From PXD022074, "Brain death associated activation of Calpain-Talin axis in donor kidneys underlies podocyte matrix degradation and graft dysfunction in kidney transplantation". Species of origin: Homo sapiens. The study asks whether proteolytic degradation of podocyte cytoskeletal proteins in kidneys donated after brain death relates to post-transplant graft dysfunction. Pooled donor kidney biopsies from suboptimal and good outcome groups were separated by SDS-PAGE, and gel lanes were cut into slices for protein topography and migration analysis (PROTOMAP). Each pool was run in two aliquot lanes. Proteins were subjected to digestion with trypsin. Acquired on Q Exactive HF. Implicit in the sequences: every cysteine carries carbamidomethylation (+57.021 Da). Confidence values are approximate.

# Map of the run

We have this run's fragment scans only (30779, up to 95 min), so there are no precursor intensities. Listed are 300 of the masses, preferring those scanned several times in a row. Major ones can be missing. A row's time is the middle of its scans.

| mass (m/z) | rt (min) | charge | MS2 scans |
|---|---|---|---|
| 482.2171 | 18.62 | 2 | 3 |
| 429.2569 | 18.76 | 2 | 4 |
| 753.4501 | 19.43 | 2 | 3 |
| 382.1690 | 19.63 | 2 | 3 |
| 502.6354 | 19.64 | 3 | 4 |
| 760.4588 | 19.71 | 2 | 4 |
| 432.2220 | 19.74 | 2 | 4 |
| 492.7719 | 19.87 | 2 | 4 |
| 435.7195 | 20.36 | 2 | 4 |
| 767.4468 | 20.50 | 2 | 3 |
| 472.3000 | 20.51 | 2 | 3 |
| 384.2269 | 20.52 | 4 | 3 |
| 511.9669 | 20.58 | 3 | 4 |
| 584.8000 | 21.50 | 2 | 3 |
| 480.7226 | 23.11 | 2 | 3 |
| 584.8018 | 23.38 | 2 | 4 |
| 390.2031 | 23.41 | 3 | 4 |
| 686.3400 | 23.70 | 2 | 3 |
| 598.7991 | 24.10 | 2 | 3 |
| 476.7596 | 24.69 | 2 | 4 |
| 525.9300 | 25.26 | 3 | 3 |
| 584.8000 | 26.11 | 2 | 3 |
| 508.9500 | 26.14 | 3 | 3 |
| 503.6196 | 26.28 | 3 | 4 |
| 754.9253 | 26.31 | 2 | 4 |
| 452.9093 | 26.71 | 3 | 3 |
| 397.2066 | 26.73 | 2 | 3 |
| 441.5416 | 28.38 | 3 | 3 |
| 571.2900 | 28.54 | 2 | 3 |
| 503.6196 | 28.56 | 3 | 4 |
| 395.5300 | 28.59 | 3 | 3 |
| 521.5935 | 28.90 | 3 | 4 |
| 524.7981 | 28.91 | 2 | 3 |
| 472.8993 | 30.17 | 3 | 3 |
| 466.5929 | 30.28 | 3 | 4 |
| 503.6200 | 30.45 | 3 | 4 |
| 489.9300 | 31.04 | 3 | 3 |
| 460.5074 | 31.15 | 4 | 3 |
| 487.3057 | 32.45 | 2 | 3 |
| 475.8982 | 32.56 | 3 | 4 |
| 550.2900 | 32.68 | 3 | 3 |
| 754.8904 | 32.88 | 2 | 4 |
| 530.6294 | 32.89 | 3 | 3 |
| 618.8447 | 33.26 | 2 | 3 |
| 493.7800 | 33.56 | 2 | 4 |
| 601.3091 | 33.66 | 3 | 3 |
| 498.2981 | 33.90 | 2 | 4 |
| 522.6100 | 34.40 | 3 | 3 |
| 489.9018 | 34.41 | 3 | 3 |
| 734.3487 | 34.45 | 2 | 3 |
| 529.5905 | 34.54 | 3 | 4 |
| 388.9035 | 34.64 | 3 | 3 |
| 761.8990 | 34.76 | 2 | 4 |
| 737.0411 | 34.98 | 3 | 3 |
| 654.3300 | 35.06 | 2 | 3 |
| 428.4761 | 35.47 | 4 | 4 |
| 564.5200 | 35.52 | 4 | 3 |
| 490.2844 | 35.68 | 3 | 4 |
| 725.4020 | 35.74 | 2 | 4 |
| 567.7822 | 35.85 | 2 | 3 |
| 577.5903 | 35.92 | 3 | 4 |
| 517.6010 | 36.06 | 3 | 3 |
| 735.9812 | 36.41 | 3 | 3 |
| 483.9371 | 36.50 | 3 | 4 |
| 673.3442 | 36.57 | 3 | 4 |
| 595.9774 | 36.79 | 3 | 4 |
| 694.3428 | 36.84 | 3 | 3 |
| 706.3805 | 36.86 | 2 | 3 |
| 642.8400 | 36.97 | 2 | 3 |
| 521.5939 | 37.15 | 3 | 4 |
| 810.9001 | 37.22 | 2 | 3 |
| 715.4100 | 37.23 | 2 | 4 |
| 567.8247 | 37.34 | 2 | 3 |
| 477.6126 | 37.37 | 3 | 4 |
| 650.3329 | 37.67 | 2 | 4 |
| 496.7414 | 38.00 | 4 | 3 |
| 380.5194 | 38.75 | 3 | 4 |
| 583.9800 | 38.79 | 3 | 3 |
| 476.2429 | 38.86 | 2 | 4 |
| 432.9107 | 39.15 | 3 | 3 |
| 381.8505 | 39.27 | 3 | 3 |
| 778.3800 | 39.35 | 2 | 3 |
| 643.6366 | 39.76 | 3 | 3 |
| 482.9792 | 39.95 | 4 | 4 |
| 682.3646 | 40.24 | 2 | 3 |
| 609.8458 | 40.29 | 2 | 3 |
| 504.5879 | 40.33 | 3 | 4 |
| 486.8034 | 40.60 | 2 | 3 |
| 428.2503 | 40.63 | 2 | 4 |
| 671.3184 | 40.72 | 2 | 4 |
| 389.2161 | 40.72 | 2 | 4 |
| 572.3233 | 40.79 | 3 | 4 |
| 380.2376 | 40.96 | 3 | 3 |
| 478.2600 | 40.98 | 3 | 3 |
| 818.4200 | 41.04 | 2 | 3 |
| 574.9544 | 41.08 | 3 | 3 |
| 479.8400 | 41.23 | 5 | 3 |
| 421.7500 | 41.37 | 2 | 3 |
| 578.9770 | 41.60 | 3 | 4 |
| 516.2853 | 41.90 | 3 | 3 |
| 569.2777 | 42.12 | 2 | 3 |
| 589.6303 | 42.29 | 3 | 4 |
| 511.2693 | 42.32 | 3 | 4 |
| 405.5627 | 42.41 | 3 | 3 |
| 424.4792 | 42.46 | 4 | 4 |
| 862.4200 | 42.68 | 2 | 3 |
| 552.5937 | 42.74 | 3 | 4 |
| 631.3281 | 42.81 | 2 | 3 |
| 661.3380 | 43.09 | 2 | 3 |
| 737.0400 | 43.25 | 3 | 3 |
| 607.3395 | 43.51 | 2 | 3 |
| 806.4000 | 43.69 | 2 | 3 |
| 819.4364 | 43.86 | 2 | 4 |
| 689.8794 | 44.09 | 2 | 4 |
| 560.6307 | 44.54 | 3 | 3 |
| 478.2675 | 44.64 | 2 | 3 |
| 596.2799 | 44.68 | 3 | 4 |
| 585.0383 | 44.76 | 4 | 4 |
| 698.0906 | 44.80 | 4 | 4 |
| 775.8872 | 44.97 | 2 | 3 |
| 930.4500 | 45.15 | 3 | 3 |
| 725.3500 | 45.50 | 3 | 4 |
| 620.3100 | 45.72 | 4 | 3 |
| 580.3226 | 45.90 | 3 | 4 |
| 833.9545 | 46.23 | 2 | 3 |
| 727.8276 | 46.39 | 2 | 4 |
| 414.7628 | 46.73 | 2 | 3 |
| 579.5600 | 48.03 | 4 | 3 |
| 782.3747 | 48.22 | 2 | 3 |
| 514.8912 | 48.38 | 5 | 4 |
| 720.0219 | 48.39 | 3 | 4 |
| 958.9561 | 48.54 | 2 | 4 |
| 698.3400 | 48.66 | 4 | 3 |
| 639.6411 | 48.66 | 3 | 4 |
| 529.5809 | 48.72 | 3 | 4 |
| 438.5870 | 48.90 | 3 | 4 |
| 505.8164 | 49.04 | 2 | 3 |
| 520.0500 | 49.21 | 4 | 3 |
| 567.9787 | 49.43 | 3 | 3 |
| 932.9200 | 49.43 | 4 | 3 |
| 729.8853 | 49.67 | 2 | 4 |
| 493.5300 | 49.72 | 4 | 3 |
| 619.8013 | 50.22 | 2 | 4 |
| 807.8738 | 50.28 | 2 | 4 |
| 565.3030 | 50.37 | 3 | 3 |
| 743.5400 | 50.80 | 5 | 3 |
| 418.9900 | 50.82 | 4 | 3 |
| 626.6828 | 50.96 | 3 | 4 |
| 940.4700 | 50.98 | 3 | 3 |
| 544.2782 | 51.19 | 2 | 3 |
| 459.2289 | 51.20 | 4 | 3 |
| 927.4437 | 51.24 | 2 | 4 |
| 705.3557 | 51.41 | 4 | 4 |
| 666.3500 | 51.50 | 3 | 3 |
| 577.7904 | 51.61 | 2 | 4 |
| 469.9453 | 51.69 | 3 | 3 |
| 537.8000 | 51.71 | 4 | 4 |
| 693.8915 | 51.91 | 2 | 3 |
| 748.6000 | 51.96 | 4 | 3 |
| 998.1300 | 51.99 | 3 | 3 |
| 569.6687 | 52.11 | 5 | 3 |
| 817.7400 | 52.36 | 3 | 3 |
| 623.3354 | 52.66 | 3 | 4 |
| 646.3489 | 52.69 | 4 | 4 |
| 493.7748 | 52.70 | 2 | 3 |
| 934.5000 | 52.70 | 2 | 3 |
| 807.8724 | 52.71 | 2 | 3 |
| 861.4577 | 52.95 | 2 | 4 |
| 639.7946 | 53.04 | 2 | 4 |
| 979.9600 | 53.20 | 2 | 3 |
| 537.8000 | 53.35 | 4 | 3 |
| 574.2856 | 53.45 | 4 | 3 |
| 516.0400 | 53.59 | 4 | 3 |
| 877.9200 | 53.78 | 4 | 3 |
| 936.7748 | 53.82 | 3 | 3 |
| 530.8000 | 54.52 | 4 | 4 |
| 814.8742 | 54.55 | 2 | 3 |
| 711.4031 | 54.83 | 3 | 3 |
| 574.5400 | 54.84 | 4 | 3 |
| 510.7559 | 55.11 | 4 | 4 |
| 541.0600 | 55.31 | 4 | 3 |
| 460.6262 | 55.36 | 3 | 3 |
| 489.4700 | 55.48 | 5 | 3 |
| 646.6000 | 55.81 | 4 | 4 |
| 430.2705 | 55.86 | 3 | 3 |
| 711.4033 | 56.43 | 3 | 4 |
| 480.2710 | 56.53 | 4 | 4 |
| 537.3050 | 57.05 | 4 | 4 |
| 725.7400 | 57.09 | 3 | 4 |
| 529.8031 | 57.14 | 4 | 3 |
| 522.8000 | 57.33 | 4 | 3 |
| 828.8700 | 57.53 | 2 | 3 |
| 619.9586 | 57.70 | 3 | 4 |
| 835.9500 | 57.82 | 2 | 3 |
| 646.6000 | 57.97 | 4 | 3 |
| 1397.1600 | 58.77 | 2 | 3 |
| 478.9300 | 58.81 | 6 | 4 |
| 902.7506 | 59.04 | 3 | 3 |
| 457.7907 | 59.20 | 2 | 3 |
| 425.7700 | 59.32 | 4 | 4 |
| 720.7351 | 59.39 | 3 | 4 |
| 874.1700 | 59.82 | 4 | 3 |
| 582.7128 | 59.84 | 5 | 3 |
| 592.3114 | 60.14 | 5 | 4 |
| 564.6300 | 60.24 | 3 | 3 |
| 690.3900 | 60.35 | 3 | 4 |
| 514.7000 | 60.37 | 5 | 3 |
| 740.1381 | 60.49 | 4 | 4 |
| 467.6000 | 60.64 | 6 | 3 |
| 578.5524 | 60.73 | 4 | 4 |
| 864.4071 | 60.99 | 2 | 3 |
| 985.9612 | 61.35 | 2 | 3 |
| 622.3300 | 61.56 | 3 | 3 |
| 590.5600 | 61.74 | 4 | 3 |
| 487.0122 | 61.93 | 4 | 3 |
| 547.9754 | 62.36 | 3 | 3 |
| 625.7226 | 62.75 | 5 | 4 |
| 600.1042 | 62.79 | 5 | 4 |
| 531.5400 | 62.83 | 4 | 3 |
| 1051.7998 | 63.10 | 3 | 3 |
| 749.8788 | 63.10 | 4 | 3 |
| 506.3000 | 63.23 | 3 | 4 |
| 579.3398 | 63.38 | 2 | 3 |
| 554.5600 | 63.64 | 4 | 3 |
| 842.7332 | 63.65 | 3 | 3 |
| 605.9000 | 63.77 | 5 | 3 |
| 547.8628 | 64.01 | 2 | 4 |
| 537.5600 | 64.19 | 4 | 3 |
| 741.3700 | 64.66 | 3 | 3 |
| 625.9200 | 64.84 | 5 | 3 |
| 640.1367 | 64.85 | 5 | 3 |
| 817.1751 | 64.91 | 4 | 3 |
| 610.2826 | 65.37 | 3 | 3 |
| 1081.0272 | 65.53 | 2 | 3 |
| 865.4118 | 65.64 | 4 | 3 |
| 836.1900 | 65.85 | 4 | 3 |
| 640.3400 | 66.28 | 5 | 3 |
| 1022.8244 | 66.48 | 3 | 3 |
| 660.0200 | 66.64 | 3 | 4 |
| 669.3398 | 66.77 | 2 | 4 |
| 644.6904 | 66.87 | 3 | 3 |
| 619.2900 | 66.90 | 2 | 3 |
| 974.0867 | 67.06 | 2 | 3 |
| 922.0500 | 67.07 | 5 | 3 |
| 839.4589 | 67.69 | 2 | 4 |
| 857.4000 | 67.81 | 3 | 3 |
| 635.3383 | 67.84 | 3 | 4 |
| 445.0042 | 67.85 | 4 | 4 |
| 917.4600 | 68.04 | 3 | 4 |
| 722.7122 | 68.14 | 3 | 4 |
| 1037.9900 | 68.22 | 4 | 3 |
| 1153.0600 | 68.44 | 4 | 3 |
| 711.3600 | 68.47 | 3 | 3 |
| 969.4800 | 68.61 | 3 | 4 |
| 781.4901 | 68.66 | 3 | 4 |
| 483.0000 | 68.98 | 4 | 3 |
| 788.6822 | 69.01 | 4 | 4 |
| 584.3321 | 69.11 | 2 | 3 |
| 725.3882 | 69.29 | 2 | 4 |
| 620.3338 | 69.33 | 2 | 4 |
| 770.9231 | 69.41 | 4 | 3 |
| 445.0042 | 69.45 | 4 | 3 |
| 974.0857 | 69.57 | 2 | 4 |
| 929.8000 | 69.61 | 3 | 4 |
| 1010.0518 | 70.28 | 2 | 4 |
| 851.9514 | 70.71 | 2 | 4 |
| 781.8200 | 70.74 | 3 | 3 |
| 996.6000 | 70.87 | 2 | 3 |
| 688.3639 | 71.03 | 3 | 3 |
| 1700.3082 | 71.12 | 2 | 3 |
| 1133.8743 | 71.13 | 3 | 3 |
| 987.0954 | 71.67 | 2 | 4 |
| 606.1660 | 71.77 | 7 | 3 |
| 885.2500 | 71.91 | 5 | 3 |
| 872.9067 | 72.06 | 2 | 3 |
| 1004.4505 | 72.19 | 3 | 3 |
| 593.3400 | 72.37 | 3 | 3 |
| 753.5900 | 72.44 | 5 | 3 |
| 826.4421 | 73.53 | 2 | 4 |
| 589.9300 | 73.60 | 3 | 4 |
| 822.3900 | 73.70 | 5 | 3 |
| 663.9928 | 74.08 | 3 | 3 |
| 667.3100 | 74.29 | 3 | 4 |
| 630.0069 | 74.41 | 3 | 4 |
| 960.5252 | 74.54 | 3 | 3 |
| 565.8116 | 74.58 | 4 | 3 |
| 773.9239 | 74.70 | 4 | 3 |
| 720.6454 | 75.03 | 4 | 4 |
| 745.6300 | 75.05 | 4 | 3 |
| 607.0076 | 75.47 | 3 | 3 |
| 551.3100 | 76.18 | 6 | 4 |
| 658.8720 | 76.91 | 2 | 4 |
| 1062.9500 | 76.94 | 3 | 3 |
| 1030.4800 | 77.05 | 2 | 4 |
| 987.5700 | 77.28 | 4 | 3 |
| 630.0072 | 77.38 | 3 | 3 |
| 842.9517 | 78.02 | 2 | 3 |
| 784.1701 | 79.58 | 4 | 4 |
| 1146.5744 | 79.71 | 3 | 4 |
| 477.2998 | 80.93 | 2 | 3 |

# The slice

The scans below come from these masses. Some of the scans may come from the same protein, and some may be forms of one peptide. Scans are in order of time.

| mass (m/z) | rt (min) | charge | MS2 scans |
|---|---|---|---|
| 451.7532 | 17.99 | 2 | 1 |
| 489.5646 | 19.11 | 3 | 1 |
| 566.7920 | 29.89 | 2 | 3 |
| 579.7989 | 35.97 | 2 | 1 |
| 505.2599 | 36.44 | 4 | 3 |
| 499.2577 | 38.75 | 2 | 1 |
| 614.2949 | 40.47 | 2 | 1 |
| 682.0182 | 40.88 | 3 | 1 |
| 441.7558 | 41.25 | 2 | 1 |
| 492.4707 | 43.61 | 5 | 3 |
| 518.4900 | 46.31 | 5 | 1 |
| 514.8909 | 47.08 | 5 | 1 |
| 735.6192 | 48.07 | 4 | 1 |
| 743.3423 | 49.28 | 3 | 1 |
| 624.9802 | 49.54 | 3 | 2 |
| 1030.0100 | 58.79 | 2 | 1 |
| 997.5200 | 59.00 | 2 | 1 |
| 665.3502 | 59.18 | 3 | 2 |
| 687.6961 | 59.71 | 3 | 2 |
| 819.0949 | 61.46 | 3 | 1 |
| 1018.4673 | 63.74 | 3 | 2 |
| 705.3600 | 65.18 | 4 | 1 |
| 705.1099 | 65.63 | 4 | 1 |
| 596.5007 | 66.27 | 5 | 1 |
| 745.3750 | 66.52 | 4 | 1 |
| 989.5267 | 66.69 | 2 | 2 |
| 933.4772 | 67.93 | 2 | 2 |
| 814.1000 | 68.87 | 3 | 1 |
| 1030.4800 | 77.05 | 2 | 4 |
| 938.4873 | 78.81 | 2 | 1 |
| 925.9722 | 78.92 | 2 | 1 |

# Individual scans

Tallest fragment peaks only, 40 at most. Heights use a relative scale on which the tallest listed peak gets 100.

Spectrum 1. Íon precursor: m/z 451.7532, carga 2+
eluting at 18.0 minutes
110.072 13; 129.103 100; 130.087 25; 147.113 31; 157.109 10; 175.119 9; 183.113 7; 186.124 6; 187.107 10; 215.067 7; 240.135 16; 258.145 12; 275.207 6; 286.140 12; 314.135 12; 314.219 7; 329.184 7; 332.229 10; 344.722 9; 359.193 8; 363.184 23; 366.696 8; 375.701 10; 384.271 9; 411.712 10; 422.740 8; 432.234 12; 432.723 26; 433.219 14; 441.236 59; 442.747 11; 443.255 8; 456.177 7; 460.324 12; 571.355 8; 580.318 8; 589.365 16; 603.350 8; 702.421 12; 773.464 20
First choice: (+42.01)-GDVEKGKK
Posterior probability: 99%
Lower-ranked matches: none
Peak labels: 129.10 (y1-H2O), 130.09 (y1-NH3), 147.11 (y1), 215.07 (b2), 275.21 (y2), 286.14 (b5^2), 314.14 (b3), 314.22 (y3-H2O), 332.23 (y3), 344.72 (y6^2), 442.75 (precursor-H2O^2), 460.32 (y4), 571.36 (y5-H2O), 589.37 (y5)

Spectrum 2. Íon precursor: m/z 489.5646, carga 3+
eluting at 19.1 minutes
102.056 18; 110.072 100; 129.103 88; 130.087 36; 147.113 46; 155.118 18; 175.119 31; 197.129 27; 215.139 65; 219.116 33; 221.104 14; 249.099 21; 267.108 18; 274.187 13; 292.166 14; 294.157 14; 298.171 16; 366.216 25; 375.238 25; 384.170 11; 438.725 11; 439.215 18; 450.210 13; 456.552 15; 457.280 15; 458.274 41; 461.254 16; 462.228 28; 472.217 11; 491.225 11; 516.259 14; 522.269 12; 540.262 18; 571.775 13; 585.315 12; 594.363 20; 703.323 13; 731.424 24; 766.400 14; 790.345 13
First choice: EIEHQGNHM(+15.99)TVR
Posterior probability: 90%
Lower-ranked matches: none
Peak labels: 102.06 (a1), 110.07 (imm. H), 175.12 (y1), 215.14 (a2), 274.19 (y2), 375.24 (y3), 458.27 (y4-CH4SO), 491.23 (b4-H2O), 522.27 (y4), 766.40 (y7-CH4SO), 790.35 (b7-H2O)

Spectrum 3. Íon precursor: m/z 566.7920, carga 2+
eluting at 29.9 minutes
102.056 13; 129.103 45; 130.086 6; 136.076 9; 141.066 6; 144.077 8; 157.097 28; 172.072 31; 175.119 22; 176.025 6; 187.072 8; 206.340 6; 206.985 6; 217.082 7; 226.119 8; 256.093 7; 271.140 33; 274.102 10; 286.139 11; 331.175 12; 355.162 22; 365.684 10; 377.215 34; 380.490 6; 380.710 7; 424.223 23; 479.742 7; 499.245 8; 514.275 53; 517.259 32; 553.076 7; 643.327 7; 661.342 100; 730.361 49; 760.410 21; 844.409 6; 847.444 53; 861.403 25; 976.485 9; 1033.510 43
First choice: VGESVFHTTR
Posterior probability: 99%
Lower-ranked matches: none
Peak labels: 102.06 (imm. E), 129.10 (a2), 157.10 (b2), 175.12 (y1), 187.07 (int GE), 217.08 (int ES), 256.09 (int GES-H2O), 274.10 (int GES), 286.14 (b3), 331.18 (y5^2), 355.16 (b4-H2O), 377.22 (y3), 380.71 (y6^2), 424.22 (y7^2), 514.28 (y4), 517.26 (y9^2), 643.33 (y5-H2O), 661.34 (y5), 760.41 (y6), 847.44 (y7), 976.49 (y8), 1033.51 (y9)

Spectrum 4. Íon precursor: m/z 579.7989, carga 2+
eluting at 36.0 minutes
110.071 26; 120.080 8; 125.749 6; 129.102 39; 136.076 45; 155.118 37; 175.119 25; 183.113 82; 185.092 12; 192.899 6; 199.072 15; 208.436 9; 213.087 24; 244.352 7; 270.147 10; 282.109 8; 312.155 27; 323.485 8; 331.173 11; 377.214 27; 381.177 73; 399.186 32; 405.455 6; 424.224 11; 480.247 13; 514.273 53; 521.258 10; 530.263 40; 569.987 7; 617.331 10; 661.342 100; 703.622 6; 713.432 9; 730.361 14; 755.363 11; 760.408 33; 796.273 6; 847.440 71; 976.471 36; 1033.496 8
Relative to scan 3, the neutral mass is about 26.01 Da heavier. Shared peaks include that scan's y3, y4, y5, y5^2, y6, y7, y7^2 and y9. Moved by the same mass: that scan's b2 to 183.11, b3 to 312.16.
First choice: (+26.02)-VGESVFHTTR
Posterior probability: 80%
Lower-ranked matches: none
Peak labels: 110.07 (imm. H), 120.08 (imm. F), 155.12 (a2), 175.12 (y1), 183.11 (b2), 312.16 (b3), 331.17 (y5^2), 377.21 (y3), 381.18 (b4-H2O), 399.19 (b4), 424.22 (y7^2), 480.25 (b5-H2O), 514.27 (y4), 661.34 (y5), 760.41 (y6), 847.44 (y7), 1033.50 (y9)

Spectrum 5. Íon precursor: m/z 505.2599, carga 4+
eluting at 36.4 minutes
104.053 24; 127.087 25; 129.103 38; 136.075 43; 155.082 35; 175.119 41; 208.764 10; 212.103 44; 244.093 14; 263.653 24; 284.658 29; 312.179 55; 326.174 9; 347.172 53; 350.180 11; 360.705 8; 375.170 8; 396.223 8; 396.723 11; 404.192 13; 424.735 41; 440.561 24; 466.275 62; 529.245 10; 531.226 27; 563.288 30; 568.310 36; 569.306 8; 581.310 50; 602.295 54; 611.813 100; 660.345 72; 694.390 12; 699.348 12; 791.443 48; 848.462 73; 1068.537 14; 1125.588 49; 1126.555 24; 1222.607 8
First choice: VKQDMPPPGGYGPIDYKR
Posterior probability: 99%
Lower-ranked matches: none
Peak labels: 104.05 (imm. M), 127.09 (int PG-CO), 136.08 (imm. Y), 155.08 (int PG), 175.12 (y1), 212.10 (int PGG), 244.09 (int QD), 350.18 (b6^2), 396.22 (y6^2), 424.74 (y7^2), 440.56 (y12^3), 466.28 (y3), 563.29 (y10^2), 581.31 (y4), 602.30 (b5), 611.81 (y11^2), 660.35 (y12^2), 694.39 (y5), 699.35 (b6), 791.44 (y6), 848.46 (y7), 1068.54 (y9), 1125.59 (y10), 1222.61 (y11)

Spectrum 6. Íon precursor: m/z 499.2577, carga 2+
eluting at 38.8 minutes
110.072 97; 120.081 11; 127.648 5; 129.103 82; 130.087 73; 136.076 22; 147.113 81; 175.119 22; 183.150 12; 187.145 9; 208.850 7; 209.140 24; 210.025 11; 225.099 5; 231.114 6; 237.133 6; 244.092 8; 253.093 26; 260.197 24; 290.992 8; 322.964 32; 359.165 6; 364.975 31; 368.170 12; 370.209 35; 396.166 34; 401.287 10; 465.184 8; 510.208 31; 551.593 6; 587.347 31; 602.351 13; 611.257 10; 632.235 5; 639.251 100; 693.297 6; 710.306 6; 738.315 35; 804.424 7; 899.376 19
First choice: (-17.03)-QFHNEVLK
Posterior probability: 85%
Lower-ranked matches: none
Peak labels: 110.07 (imm. H), 120.08 (imm. F), 129.10 (y1-H2O), 130.09 (y1-NH3), 147.11 (y1), 231.11 (a2), 244.09 (int NE), 260.20 (y2), 368.17 (a3), 370.21 (y6^2), 396.17 (b3), 510.21 (b4), 602.35 (y5), 611.26 (a5), 639.25 (b5), 738.32 (b6)

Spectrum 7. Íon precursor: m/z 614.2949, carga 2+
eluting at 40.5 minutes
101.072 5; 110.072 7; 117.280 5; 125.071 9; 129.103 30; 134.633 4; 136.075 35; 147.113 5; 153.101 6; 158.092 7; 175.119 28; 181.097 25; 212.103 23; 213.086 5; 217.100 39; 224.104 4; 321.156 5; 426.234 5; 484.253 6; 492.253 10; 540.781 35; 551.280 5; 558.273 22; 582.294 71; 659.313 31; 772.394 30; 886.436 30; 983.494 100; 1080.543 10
First choice: M(+15.99)PPNLTGYYR
Posterior probability: 99%
Lower-ranked matches: none
Peak labels: 136.08 (imm. Y), 158.09 (y1-NH3), 175.12 (y1), 181.10 (b2-CH4SO), 212.10 (int PN), 217.10 (a2), 321.16 (y2-NH3), 426.23 (int PNLT), 492.25 (y8^2), 540.78 (y9^2), 558.27 (y4), 582.29 (precursor-CH4SO^2), 659.31 (y5), 772.39 (y6), 886.44 (y7), 983.49 (y8), 1080.54 (y9)

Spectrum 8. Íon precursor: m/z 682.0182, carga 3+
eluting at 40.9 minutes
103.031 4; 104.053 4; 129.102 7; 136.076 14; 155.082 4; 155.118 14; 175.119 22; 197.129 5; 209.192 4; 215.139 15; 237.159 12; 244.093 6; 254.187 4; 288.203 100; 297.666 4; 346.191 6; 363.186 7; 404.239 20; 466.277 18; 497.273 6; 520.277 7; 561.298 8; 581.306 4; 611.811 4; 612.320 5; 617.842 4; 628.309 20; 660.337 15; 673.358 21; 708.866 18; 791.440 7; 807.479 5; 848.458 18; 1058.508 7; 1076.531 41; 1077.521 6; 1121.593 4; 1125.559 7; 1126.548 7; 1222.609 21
Relative to scan 5, the neutral mass is about 26.02 Da heavier. Shared peaks include scan 5's y1, y3, y4, y6, y7, y11, y11^2 and y12^2. Moved by the same mass, divided by the ion's charge: scan 5's b5 to 628.31, b6^2 to 363.19.
First choice: (+26.02)-VKQDMPPPGGYGPIDYKR
Posterior probability: 85%
Lower-ranked matches: none
Peak labels: 104.05 (imm. M), 136.08 (imm. Y), 175.12 (y1), 237.16 (b2-NH3), 254.19 (b2), 363.19 (b6^2), 466.28 (y3), 497.27 (b4), 520.28 (int IDYK), 581.31 (y4), 611.81 (y11^2), 628.31 (b5), 660.34 (y12^2), 708.87 (y13^2), 791.44 (y6), 848.46 (y7), 1125.56 (y10), 1222.61 (y11)

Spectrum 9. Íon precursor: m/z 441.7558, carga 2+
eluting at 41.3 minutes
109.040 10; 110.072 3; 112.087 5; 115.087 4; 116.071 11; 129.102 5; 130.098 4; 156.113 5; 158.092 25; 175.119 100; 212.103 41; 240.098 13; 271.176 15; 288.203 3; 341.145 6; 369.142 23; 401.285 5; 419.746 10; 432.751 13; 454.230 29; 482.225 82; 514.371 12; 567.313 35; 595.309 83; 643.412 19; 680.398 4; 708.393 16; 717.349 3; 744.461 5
First choice: (-17.03)-QQLELIR
Posterior probability: 80%
Lower-ranked matches: (-17.03)-QQELLIR (confidence 10%)
Peak labels (top candidate): 112.09 (imm. R-NH3), 158.09 (y1-NH3), 175.12 (y1), 212.10 (a2), 240.10 (b2), 271.18 (y2-NH3), 288.20 (y2), 401.29 (y3), 432.75 (precursor-H2O^2), 454.23 (a4), 482.23 (b4), 567.31 (a5), 595.31 (b5), 643.41 (y5), 680.40 (a6), 708.39 (b6)

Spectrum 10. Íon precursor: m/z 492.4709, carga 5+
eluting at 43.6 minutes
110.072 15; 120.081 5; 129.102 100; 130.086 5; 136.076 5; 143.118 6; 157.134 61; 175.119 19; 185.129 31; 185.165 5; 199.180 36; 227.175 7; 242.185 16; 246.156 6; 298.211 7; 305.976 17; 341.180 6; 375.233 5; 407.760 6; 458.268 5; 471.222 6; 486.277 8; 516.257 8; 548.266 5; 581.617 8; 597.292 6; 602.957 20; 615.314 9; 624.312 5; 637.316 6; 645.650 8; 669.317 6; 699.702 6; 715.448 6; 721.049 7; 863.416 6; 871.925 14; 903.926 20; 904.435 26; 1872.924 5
First choice: IALLLKPDKEIEHQGNHM(+15.99)TVR
Posterior probability: 90%
Lower-ranked matches: none
Peak labels: 110.07 (imm. H), 157.13 (a2), 175.12 (y1), 185.13 (b2), 298.21 (b3), 341.18 (int KPD), 375.23 (y3), 458.27 (y4-CH4SO), 471.22 (y8-NH3^2), 516.26 (y9-CH4SO^2), 548.27 (y9^2), 602.96 (y15^3), 645.65 (y16^3), 669.32 (y11^2), 721.05 (y18^3), 871.93 (y15-CH4SO^2), 903.93 (y15^2), 904.44 (y15^2 iso1)

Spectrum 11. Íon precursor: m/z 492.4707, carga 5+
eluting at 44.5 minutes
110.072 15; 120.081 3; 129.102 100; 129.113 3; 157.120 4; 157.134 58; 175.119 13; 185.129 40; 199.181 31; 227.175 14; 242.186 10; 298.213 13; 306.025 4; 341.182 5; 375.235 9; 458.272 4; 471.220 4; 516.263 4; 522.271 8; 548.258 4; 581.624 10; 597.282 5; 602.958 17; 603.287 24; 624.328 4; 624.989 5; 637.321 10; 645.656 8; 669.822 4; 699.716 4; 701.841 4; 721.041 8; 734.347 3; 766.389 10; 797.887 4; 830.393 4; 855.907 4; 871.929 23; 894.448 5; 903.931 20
The same precursor as scan 10. Recurring here: scan 10's b3, y1, y3, y9^2, y15^2, y15^3, y16^3 and y18^3.
First choice: IALLLKPDKEIEHQGNHM(+15.99)TVR
Posterior probability: 99%
Lower-ranked matches: none
Peak labels: 110.07 (imm. H), 129.11 (imm. R), 157.13 (a2), 175.12 (y1), 185.13 (b2), 199.18 (int LL-CO), 227.18 (int LL), 242.19 (int LK), 298.21 (b3), 341.18 (int KPD), 375.24 (y3), 458.27 (y4-CH4SO), 471.22 (y8-NH3^2), 516.26 (y9-CH4SO^2), 522.27 (y4), 548.26 (y9^2), 602.96 (y15^3), 603.29 (y15^3 iso1), 645.66 (y16^3), 721.04 (y18^3), 797.89 (y13^2), 830.39 (y7), 871.93 (y15-CH4SO^2), 903.93 (y15^2)

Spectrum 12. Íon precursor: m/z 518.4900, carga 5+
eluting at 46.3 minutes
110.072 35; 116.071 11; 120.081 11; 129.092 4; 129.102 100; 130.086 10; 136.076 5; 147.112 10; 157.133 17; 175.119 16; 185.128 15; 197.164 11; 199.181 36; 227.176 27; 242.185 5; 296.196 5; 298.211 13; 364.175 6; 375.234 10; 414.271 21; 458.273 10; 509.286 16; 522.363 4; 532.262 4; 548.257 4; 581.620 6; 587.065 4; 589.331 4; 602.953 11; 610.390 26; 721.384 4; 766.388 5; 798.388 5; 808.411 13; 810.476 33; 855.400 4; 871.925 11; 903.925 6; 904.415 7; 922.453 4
First choice: KIALLLKPDKEIEHQGNHM(+15.99)TVR at M+2
Posterior probability: 80%
Lower-ranked matches: none
Peak labels: 110.07 (imm. H), 175.12 (y1), 242.19 (b2), 296.20 (b3-NH3), 375.23 (y3), 458.27 (y4-CH4SO), 522.36 (b5-NH3), 532.26 (y13^3), 548.26 (y9^2), 602.95 (y15^3), 766.39 (y7-CH4SO), 855.40 (y14^2), 871.93 (y15-CH4SO^2), 903.93 (y15^2)

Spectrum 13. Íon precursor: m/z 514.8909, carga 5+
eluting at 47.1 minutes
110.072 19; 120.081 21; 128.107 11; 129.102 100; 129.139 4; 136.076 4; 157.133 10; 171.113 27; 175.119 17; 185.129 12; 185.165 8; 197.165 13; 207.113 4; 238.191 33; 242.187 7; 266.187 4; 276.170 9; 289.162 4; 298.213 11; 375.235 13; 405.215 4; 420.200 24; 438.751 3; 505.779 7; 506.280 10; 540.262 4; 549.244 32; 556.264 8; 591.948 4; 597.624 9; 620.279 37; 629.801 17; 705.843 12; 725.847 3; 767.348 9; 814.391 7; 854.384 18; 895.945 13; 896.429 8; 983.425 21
First choice: KIALLLKPDKEIEHQGNHMTVR
Posterior probability: 90%
Lower-ranked matches: none
Peak labels: 110.07 (imm. H), 175.12 (y1), 242.19 (b2), 375.24 (y3), 506.28 (y4), 540.26 (y9^2), 597.62 (y15^3), 725.85 (y12^2), 814.39 (y7), 895.95 (y15^2)

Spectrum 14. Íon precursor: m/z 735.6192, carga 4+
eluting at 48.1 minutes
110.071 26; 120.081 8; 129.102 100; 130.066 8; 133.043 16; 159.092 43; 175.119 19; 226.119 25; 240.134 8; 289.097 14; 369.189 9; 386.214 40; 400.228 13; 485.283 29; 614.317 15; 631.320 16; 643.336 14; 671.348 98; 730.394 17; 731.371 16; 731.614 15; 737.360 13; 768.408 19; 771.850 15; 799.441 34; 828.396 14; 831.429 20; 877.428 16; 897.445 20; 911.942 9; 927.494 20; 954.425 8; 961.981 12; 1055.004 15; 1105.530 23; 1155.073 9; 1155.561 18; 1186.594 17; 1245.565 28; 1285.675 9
First choice: KCQTIVTWEEEHLVCVQKGEVPNR
Posterior probability: 99%
Lower-ranked matches: none
Peak labels: 110.07 (imm. H), 133.04 (imm. C(cam)), 159.09 (imm. W), 175.12 (y1), 289.10 (int CQ), 369.19 (y3-NH3), 386.21 (y3), 400.23 (y7^2), 485.28 (y4), 614.32 (y5), 631.32 (b5), 643.34 (y11^2), 671.35 (y6), 730.39 (b6), 731.37 (precursor-NH3^4), 737.36 (y18^3), 768.41 (y13^2), 799.44 (y7), 831.43 (b7), 877.43 (b14^2), 897.45 (y15^2), 927.49 (y8), 961.98 (y16^2), 1055.00 (y17^2), 1105.53 (y18^2), 1155.07 (y19^2), 1186.59 (y10), 1285.68 (y11)

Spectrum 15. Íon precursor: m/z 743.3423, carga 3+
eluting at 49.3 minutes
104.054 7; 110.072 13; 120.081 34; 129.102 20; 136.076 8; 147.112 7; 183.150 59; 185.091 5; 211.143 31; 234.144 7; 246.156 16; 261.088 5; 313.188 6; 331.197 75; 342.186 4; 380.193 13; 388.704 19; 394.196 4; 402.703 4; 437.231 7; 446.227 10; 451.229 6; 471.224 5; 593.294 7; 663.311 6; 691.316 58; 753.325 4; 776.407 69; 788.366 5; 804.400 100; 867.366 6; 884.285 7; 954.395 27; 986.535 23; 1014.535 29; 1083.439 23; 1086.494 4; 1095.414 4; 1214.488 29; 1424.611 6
First choice: YREANGLPIMESNCFDPSK
Posterior probability: 99%
Lower-ranked matches: none
Peak labels: 104.05 (imm. M), 120.08 (imm. F), 129.10 (y1-H2O), 136.08 (imm. Y), 147.11 (y1), 183.15 (int LP-CO), 185.09 (int PS), 211.14 (int LP), 234.14 (y2), 261.09 (int ME), 313.19 (y3-H2O), 331.20 (y3), 342.19 (int PIM), 402.70 (b7^2), 446.23 (y4), 451.23 (b8^2), 471.22 (int PIME), 593.29 (y5), 691.32 (b6), 753.33 (y6), 776.41 (a7), 804.40 (b7), 867.37 (y7), 954.40 (y8), 986.54 (a9), 1014.54 (b9), 1083.44 (y9), 1214.49 (y10), 1424.61 (y12)

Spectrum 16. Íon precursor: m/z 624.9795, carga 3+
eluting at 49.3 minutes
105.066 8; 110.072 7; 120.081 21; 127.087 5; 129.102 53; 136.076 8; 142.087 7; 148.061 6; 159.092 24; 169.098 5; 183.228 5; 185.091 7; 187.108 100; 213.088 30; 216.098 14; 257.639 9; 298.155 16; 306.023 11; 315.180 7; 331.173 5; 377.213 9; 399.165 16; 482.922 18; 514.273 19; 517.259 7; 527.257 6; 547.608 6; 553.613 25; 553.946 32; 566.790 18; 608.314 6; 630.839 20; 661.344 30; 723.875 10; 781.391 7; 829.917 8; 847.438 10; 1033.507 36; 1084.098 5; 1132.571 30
Relative to scan 3, this peptide measures about 740.35 Da heavier. Recurring here: scan 3's y3, y4, y5, y5^2, y7, y9 and y9^2.
First choice: DVPDWKVGESVFHTTR
Posterior probability: 99%
Lower-ranked matches: none
Peak labels: 110.07 (imm. H), 120.08 (imm. F), 159.09 (imm. W), 185.09 (int PD-CO), 187.11 (a2), 213.09 (int PD), 257.64 (y4^2), 315.18 (int WK), 331.17 (y5^2), 377.21 (y3), 399.17 (int PDW), 514.27 (y4), 517.26 (y9^2), 527.26 (int PDWK), 553.61 (y14^3), 553.95 (y14^3 iso1), 566.79 (y10^2), 630.84 (y11^2), 661.34 (y5), 723.88 (y12^2), 781.39 (y13^2), 829.92 (y14^2), 847.44 (y7), 1033.51 (y9), 1132.57 (y10)

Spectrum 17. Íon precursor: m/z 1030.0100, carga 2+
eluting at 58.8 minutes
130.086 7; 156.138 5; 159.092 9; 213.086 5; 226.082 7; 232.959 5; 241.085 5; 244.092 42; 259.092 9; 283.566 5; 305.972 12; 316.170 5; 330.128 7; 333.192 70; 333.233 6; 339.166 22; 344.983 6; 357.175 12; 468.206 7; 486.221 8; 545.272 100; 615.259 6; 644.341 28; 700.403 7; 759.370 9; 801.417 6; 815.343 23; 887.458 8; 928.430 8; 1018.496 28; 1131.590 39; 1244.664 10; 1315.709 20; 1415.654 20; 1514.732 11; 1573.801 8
First choice: ENLEEEAIIMKDVPDWK
Posterior probability: 99%
Lower-ranked matches: none
Peak labels: 130.09 (y1-NH3), 159.09 (imm. W), 213.09 (int PD), 226.08 (b2-H2O), 244.09 (b2), 259.09 (int EE), 316.17 (y2-NH3), 330.13 (int EEA), 333.19 (y2), 339.17 (b3-H2O), 357.18 (b3), 468.21 (b4-H2O), 486.22 (b4), 545.27 (y4), 615.26 (b5), 644.34 (y5), 759.37 (y6), 815.34 (b7), 887.46 (y7), 928.43 (b8), 1018.50 (y8), 1131.59 (y9), 1244.66 (y10), 1315.71 (y11), 1415.65 (b12), 1514.73 (b13), 1573.80 (y13)

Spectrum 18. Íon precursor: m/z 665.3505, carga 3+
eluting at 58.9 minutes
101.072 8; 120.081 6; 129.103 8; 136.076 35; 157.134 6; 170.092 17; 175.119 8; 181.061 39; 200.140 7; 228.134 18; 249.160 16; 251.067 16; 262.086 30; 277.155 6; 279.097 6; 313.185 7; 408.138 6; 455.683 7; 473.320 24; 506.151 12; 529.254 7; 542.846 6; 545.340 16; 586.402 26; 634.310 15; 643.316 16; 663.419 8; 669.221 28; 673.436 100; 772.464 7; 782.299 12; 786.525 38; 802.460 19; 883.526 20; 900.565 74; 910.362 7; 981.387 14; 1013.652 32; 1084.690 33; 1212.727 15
First choice: NM(+15.99)EDYLQALNISLAVRK
Posterior probability: 99%
Lower-ranked matches: none
Peak labels: 101.07 (imm. Q), 129.10 (y1-H2O), 136.08 (imm. Y), 200.14 (int LN-CO), 228.13 (int LN), 249.16 (int YL-CO), 262.09 (b2), 277.16 (int YL), 279.10 (int DY), 313.19 (int LQA), 408.14 (int EDY), 473.32 (y4), 506.15 (b4), 542.85 (y10^2), 586.40 (y5), 663.42 (y12^2), 669.22 (b5), 673.44 (y6), 782.30 (b6), 786.53 (y7), 802.46 (y14^2), 883.53 (y8-NH3), 900.57 (y8), 910.36 (b7), 981.39 (b8), 1013.65 (y9), 1084.69 (y10), 1212.73 (y11)

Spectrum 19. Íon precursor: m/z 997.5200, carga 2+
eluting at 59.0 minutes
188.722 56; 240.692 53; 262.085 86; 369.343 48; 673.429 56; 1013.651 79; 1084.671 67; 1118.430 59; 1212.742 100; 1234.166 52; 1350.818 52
The same neutral mass as scan 18, at another charge and at about the same time. Shared peaks include that scan's b2, y6, y9, y10 and y11.
First choice: NM(+15.99)EDYLQALNISLAVRK
Posterior probability: 90%
Lower-ranked matches: none
Peak labels: 262.09 (b2), 673.43 (y6), 1013.65 (y9), 1084.67 (y10), 1212.74 (y11)

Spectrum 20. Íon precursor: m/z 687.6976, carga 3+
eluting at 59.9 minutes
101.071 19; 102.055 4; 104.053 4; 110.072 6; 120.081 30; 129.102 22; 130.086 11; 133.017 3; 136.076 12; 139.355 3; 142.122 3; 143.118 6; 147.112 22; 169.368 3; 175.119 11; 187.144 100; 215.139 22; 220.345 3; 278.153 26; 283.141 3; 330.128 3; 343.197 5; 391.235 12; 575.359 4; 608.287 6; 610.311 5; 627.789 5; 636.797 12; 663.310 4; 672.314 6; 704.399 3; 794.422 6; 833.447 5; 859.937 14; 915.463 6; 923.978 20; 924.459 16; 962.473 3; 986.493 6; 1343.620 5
First choice: TLQMLRENLEEEAIIMK
Posterior probability: 99%
Lower-ranked matches: none
Peak labels: 101.07 (imm. Q), 102.06 (imm. E), 104.05 (imm. M), 129.10 (y1-H2O), 130.09 (y1-NH3), 147.11 (y1), 187.14 (a2), 215.14 (b2), 278.15 (y2), 330.13 (int EEA), 343.20 (b3), 391.24 (y3), 575.36 (y5), 704.40 (y6), 794.42 (y13^2), 833.45 (y7), 859.94 (y14^2), 915.46 (y15-NH3^2), 923.98 (y15^2), 962.47 (y8), 986.49 (b8)

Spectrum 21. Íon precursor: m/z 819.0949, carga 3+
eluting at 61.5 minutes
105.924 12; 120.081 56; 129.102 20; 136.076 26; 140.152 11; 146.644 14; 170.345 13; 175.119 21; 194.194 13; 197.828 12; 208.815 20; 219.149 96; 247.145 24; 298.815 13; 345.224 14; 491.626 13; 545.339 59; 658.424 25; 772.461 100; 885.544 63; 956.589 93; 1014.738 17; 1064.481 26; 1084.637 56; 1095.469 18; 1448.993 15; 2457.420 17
First choice: FVSQKNM(+15.99)EDYLQALNISLAVR
Posterior probability: 99%
Lower-ranked matches: none
Peak labels: 120.08 (imm. F), 136.08 (imm. Y), 175.12 (y1), 219.15 (a2), 247.15 (b2), 345.22 (y3), 545.34 (y5), 658.42 (y6), 772.46 (y7), 885.54 (y8), 956.59 (y9), 1084.64 (y10), 1095.47 (b9)

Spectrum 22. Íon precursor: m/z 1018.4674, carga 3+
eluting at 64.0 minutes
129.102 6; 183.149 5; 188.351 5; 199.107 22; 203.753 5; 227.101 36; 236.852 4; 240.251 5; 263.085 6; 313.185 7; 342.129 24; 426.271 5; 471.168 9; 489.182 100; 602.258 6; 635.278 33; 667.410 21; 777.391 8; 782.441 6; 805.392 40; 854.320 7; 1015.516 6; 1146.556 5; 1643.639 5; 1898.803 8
First choice: YREAN(+0.98)GLPIMESNCFDPSKIQLPEDE
Posterior probability: 85%
Lower-ranked matches: none
Peak labels: 199.11 (int PE-CO), 227.10 (int PE), 263.09 (y2), 313.19 (int PSK), 342.13 (int PED), 426.27 (int PSKI), 471.17 (y4-H2O), 489.18 (y4), 602.26 (y5), 635.28 (b5), 667.41 (int PSKIQL), 777.39 (a7), 805.39 (b7), 1015.52 (b9), 1146.56 (b10), 1898.80 (b16)

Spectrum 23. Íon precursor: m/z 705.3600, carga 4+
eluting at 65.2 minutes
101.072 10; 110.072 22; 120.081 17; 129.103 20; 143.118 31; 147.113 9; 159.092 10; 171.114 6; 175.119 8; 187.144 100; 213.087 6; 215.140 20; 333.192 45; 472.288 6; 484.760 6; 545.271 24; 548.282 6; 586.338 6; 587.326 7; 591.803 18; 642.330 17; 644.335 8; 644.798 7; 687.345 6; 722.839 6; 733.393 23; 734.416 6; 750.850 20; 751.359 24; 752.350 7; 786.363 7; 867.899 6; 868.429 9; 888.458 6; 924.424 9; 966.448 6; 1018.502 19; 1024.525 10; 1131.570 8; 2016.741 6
First choice: TLQM(+15.99)LRENLEEEAIIMKDVPDWK at M+1
Posterior probability: 75%
Lower-ranked matches: TLQM(+15.99)LREN(+0.98)LEEEAIIMKDVPDWK (confidence 10%)
Peak labels (top candidate): 101.07 (imm. Q), 129.10 (y1-H2O), 147.11 (y1), 159.09 (imm. W), 187.14 (a2), 213.09 (int PD), 215.14 (b2), 333.19 (y2), 545.27 (y4), 644.34 (y5), 687.35 (b11^2), 868.43 (y21^3), 888.46 (b7), 1018.50 (y8), 1131.57 (y9)

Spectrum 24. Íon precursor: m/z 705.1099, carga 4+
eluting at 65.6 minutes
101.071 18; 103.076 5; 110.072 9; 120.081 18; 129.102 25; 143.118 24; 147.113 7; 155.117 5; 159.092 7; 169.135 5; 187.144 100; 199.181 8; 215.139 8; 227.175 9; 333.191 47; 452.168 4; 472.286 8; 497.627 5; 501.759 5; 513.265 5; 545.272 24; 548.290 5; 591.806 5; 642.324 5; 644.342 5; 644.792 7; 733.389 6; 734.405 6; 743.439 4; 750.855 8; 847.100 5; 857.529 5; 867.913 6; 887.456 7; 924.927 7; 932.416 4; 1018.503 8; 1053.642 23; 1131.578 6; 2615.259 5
Relative to scan 17, this peptide measures about 758.41 Da heavier. Shared peaks include scan 17's y2, y4, y5, y7, y8 and y9.
First choice: TLQM(+15.99)LRENLEEEAIIMKDVPDWK
Posterior probability: 90%
Lower-ranked matches: none
Peak labels: 101.07 (imm. Q), 129.10 (y1-H2O), 147.11 (y1), 159.09 (imm. W), 187.14 (a2), 199.18 (int II-CO), 215.14 (b2), 227.18 (int II), 333.19 (y2), 501.76 (b8^2), 545.27 (y4), 644.34 (y5), 887.46 (y7), 1018.50 (y8), 1131.58 (y9)

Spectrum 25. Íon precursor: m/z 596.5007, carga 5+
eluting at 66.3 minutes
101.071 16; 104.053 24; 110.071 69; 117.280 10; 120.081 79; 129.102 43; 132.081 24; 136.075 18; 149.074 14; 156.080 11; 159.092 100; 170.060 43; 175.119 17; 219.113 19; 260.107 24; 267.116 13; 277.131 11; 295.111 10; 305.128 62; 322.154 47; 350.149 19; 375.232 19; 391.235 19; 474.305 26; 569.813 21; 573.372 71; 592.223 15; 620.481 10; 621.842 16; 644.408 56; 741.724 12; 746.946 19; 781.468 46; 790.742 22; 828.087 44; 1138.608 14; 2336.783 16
First choice: WYMQFDDDEKQKLIEEVHAVVTVR
Posterior probability: 90%
Lower-ranked matches: none
Peak labels: 101.07 (imm. Q), 104.05 (imm. M), 110.07 (imm. H), 120.08 (imm. F), 136.08 (imm. Y), 159.09 (imm. W), 175.12 (y1), 260.11 (int MQ), 267.12 (int YM-CO), 295.11 (int YM), 322.15 (a2), 350.15 (b2), 375.23 (y3), 391.24 (y7^2), 474.31 (y4), 569.81 (y10^2), 573.37 (y5), 592.22 (b4-NH3), 644.41 (y6), 741.72 (y19^3), 746.95 (y13^2), 781.47 (y7), 790.74 (y20^3), 1138.61 (y10)

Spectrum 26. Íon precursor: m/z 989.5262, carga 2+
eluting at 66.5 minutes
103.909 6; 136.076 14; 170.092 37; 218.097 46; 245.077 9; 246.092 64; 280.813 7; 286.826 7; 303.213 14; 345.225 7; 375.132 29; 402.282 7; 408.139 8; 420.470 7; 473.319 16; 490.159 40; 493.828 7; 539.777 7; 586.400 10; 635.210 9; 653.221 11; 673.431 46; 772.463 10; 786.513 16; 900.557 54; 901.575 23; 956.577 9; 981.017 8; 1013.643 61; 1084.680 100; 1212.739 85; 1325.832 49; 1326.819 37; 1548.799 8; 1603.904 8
Compared with scan 19, this peptide measures about 15.99 Da lighter. Recurring here: that scan's y6, y9, y10 and y11. Moved by the same mass: scan 19's b2 to 246.09.
First choice: NMEDYLQALNISLAVRK
Posterior probability: 99%
Lower-ranked matches: none
Peak labels: 136.08 (imm. Y), 218.10 (a2), 245.08 (int ED), 246.09 (b2), 303.21 (y2), 375.13 (b3), 402.28 (y3), 408.14 (int EDY), 473.32 (y4), 490.16 (b4), 586.40 (y5), 635.21 (b5-H2O), 653.22 (b5), 673.43 (y6), 786.51 (y7), 900.56 (y8), 981.02 (precursor-NH3^2), 1013.64 (y9), 1084.68 (y10), 1212.74 (y11), 1325.83 (y12), 1603.90 (y14)

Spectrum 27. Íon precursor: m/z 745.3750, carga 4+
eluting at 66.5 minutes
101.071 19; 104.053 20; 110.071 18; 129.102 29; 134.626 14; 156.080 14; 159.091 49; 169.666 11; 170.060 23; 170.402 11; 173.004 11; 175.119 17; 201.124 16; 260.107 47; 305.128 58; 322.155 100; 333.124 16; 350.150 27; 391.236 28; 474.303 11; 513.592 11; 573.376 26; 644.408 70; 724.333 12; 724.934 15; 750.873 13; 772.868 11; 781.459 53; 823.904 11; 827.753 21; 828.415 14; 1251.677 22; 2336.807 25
The same neutral mass as scan 25, at another charge and at about the same time. Recurring here: that scan's b2, y1, y4, y5, y6, y7 and y7^2.
First choice: WYMQFDDDEKQKLIEEVHAVVTVR
Posterior probability: 90%
Lower-ranked matches: none
Peak labels: 101.07 (imm. Q), 104.05 (imm. M), 110.07 (imm. H), 159.09 (imm. W), 175.12 (y1), 201.12 (int VT), 260.11 (int MQ), 322.16 (a2), 350.15 (b2), 391.24 (y7^2), 474.30 (y4), 573.38 (y5), 644.41 (y6), 781.46 (y7)

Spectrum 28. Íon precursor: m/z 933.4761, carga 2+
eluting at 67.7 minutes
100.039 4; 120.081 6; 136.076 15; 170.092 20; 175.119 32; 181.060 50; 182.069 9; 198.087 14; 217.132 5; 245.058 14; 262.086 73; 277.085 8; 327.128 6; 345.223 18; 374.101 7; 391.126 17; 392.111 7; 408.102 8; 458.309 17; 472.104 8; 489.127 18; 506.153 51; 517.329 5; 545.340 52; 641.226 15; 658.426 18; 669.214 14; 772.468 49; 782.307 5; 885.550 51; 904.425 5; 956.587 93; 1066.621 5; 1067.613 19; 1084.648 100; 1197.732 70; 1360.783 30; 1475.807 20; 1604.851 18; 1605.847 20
Against scan 19, this peptide measures about 128.09 Da lighter. The peaks in common include that scan's b2. Shifted by that mass: that scan's y6 to 545.34 (y5 here), y9 to 885.55 (y8 here), y10 to 956.59 (y9 here), y11 to 1084.65 (y10 here).
First choice: NM(+15.99)EDYLQALNISLAVR
Posterior probability: 99%
Lower-ranked matches: none
Peak labels: 136.08 (imm. Y), 175.12 (y1), 198.09 (b2-CH4SO), 245.06 (b2-NH3), 262.09 (b2), 277.09 (int M(+15.99)E), 327.13 (b3-CH4SO), 345.22 (y3), 374.10 (b3-NH3), 391.13 (b3), 392.11 (int M(+15.99)ED), 458.31 (y4), 489.13 (b4-NH3), 506.15 (b4), 545.34 (y5), 641.23 (a5), 658.43 (y6), 669.21 (b5), 772.47 (y7), 782.31 (b6), 885.55 (y8), 956.59 (y9), 1066.62 (y10-H2O), 1067.61 (y10-NH3), 1084.65 (y10), 1197.73 (y11), 1360.78 (y12), 1475.81 (y13), 1604.85 (y14), 1605.85 (y14 iso1)

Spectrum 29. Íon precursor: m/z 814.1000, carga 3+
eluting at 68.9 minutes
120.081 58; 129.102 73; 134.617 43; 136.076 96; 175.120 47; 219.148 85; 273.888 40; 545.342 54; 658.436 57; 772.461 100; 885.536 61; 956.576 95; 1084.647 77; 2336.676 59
First choice: FVSQKNMEDYLQALNISLAVR at M+1
Posterior probability: 85%
Lower-ranked matches: none
Peak labels: 120.08 (imm. F), 136.08 (imm. Y), 175.12 (y1), 219.15 (a2), 545.34 (y5), 658.44 (y6), 772.46 (y7), 885.54 (y8), 956.58 (y9), 1084.65 (y10)

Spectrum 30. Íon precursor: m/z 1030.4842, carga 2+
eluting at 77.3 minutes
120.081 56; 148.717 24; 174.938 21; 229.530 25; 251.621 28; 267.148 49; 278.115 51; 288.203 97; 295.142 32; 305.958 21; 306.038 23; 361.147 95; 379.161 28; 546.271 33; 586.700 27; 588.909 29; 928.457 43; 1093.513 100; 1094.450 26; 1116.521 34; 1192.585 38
First choice: NYTVQFDVGVEFEEDLR
Posterior probability: 90%
Lower-ranked matches: none
Peak labels: 120.08 (imm. F), 278.12 (b2), 288.20 (y2), 361.15 (b3-H2O), 379.16 (b3), 1093.51 (y9), 1192.59 (y10)

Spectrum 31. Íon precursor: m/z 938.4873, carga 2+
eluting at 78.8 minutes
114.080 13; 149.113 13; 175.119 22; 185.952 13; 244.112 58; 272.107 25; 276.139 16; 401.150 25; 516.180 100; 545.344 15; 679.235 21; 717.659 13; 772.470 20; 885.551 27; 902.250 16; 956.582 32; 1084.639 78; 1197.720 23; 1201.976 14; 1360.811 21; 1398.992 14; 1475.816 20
Against scan 28, this peptide measures about 10.02 Da heavier. Recurring here: that scan's y5, y7, y8, y9, y10, y11, y12 and y13. Moved by the same mass: that scan's b2 to 272.11, b3 to 401.15, b4 to 516.18, b5 to 679.24.
First choice: (+26.02)-NMEDYLQALNISLAVR
Posterior probability: 90%
Lower-ranked matches: none
Peak labels: 175.12 (y1), 244.11 (a2), 272.11 (b2), 401.15 (b3), 516.18 (b4), 545.34 (y5), 679.24 (b5), 772.47 (y7), 885.55 (y8), 956.58 (y9), 1084.64 (y10), 1197.72 (y11), 1360.81 (y12), 1475.82 (y13)

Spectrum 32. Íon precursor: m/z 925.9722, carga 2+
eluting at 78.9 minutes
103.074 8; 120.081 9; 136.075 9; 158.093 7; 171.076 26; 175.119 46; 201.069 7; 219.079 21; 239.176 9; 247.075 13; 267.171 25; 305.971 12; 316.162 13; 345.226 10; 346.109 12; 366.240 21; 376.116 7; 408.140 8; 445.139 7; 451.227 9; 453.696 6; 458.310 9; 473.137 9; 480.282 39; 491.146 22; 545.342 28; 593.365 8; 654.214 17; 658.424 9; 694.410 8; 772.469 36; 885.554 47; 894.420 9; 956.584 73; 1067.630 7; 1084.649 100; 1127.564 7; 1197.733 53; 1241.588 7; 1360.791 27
Against scan 28, this peptide measures about 15.01 Da lighter. The peaks in common include that scan's y5, y6, y7, y8, y9, y10, y11 and y12. Moved by the same mass: that scan's b2 to 247.08, b3 to 376.12, b4 to 491.15, b5 to 654.21.
First choice: N(+0.98)MEDYLQALNISLAVR
Posterior probability: 99%
Lower-ranked matches: none
Peak labels: 136.08 (imm. Y), 158.09 (y1-NH3), 175.12 (y1), 219.08 (a2), 247.08 (b2), 345.23 (y3), 376.12 (b3), 408.14 (int EDY), 458.31 (y4), 473.14 (b4-H2O), 491.15 (b4), 545.34 (y5), 654.21 (b5), 658.42 (y6), 772.47 (y7), 885.55 (y8), 956.58 (y9), 1067.63 (y10-NH3), 1084.65 (y10), 1197.73 (y11), 1360.79 (y12)

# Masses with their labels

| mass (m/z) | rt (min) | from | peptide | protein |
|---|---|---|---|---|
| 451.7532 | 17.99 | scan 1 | (+42.01)-GDVEKGKK | CYCS |
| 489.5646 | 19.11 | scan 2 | EIEHQGNHM(+15.99)TVR | RBP5 |
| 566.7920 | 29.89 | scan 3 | VGESVFHTTR | NDUFA13 |
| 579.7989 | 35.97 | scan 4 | (+26.02)-VGESVFHTTR (uncertain) | NDUFA13, if the peptide is right |
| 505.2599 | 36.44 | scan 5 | VKQDMPPPGGYGPIDYKR | NDUFA13 |
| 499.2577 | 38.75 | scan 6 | (-17.03)-QFHNEVLK | GLIPR2 |
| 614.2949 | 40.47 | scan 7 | M(+15.99)PPNLTGYYR | RBP5 |
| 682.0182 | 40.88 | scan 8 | (+26.02)-VKQDMPPPGGYGPIDYKR | NDUFA13 |
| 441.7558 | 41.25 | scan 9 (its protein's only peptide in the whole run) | (-17.03)-QQLELIR (uncertain) | CEP85, if the peptide is right (rests on one peptide) |
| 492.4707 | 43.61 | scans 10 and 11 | IALLLKPDKEIEHQGNHM(+15.99)TVR | RBP5 |
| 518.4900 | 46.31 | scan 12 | KIALLLKPDKEIEHQGNHM(+15.99)TVR at M+2 (uncertain) | RBP5, if the peptide is right |
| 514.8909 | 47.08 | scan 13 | KIALLLKPDKEIEHQGNHMTVR | RBP5 |
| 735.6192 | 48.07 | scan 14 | KCQTIVTWEEEHLVCVQKGEVPNR | RBP5 |
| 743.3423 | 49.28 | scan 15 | YREANGLPIMESNCFDPSK | NDUFB11 |
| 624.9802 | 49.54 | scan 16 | DVPDWKVGESVFHTTR | NDUFA13 |
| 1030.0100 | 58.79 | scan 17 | ENLEEEAIIMKDVPDWK | NDUFA13 |
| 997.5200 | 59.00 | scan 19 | NM(+15.99)EDYLQALNISLAVRK | RBP5 |
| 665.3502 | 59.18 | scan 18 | NM(+15.99)EDYLQALNISLAVRK | RBP5 |
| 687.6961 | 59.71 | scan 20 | TLQMLRENLEEEAIIMK | NDUFA13 |
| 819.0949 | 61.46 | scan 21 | FVSQKNM(+15.99)EDYLQALNISLAVR | RBP5 |
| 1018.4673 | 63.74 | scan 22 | YREAN(+0.98)GLPIMESNCFDPSKIQLPEDE | NDUFB11 |
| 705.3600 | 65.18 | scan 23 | TLQM(+15.99)LRENLEEEAIIMKDVPDWK at M+1 (uncertain) | NDUFA13 |
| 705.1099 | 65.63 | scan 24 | TLQM(+15.99)LRENLEEEAIIMKDVPDWK | NDUFA13 |
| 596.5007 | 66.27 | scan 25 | WYMQFDDDEKQKLIEEVHAVVTVR | AP2S1 |
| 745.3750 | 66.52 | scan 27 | WYMQFDDDEKQKLIEEVHAVVTVR | AP2S1 |
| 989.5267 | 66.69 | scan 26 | NMEDYLQALNISLAVRK | RBP5 |
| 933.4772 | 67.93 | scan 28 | NM(+15.99)EDYLQALNISLAVR | RBP5 |
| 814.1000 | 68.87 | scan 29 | FVSQKNMEDYLQALNISLAVR at M+1 | RBP5 |
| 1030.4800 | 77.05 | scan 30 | NYTVQFDVGVEFEEDLR | RBP5 |
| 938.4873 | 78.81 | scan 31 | (+26.02)-NMEDYLQALNISLAVR | RBP5 |
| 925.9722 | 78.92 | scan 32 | N(+0.98)MEDYLQALNISLAVR | RBP5 |

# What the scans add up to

- Scans 2, 7, 10, 11, 13, 14, 18, 19, 21, 26, 28, 29, 30, 31 and 32: 9 peptides of Retinol-binding protein 5 (RBP5, P82980). These scans cover residues 1-53, 60-76 and 82-105 of its 135 residues. Scan 12 may belong here too.
- Scans 3, 5, 8, 16, 17, 20, 23 and 24: 6 peptides of NADH dehydrogenase [ubiquinone] 1 alpha subcomplex subunit 13 (NDUFA13, Q9P0J0). These scans cover residues 6-23 and 83-115 of its 144 residues. Scan 4 may belong here too.
- Scans 15 and 22: 2 peptides of NADH dehydrogenase [ubiquinone] 1 beta subcomplex subunit 11, mitochondrial (NDUFB11, Q9NX14). These scans cover residues 128-153 of its 153 residues.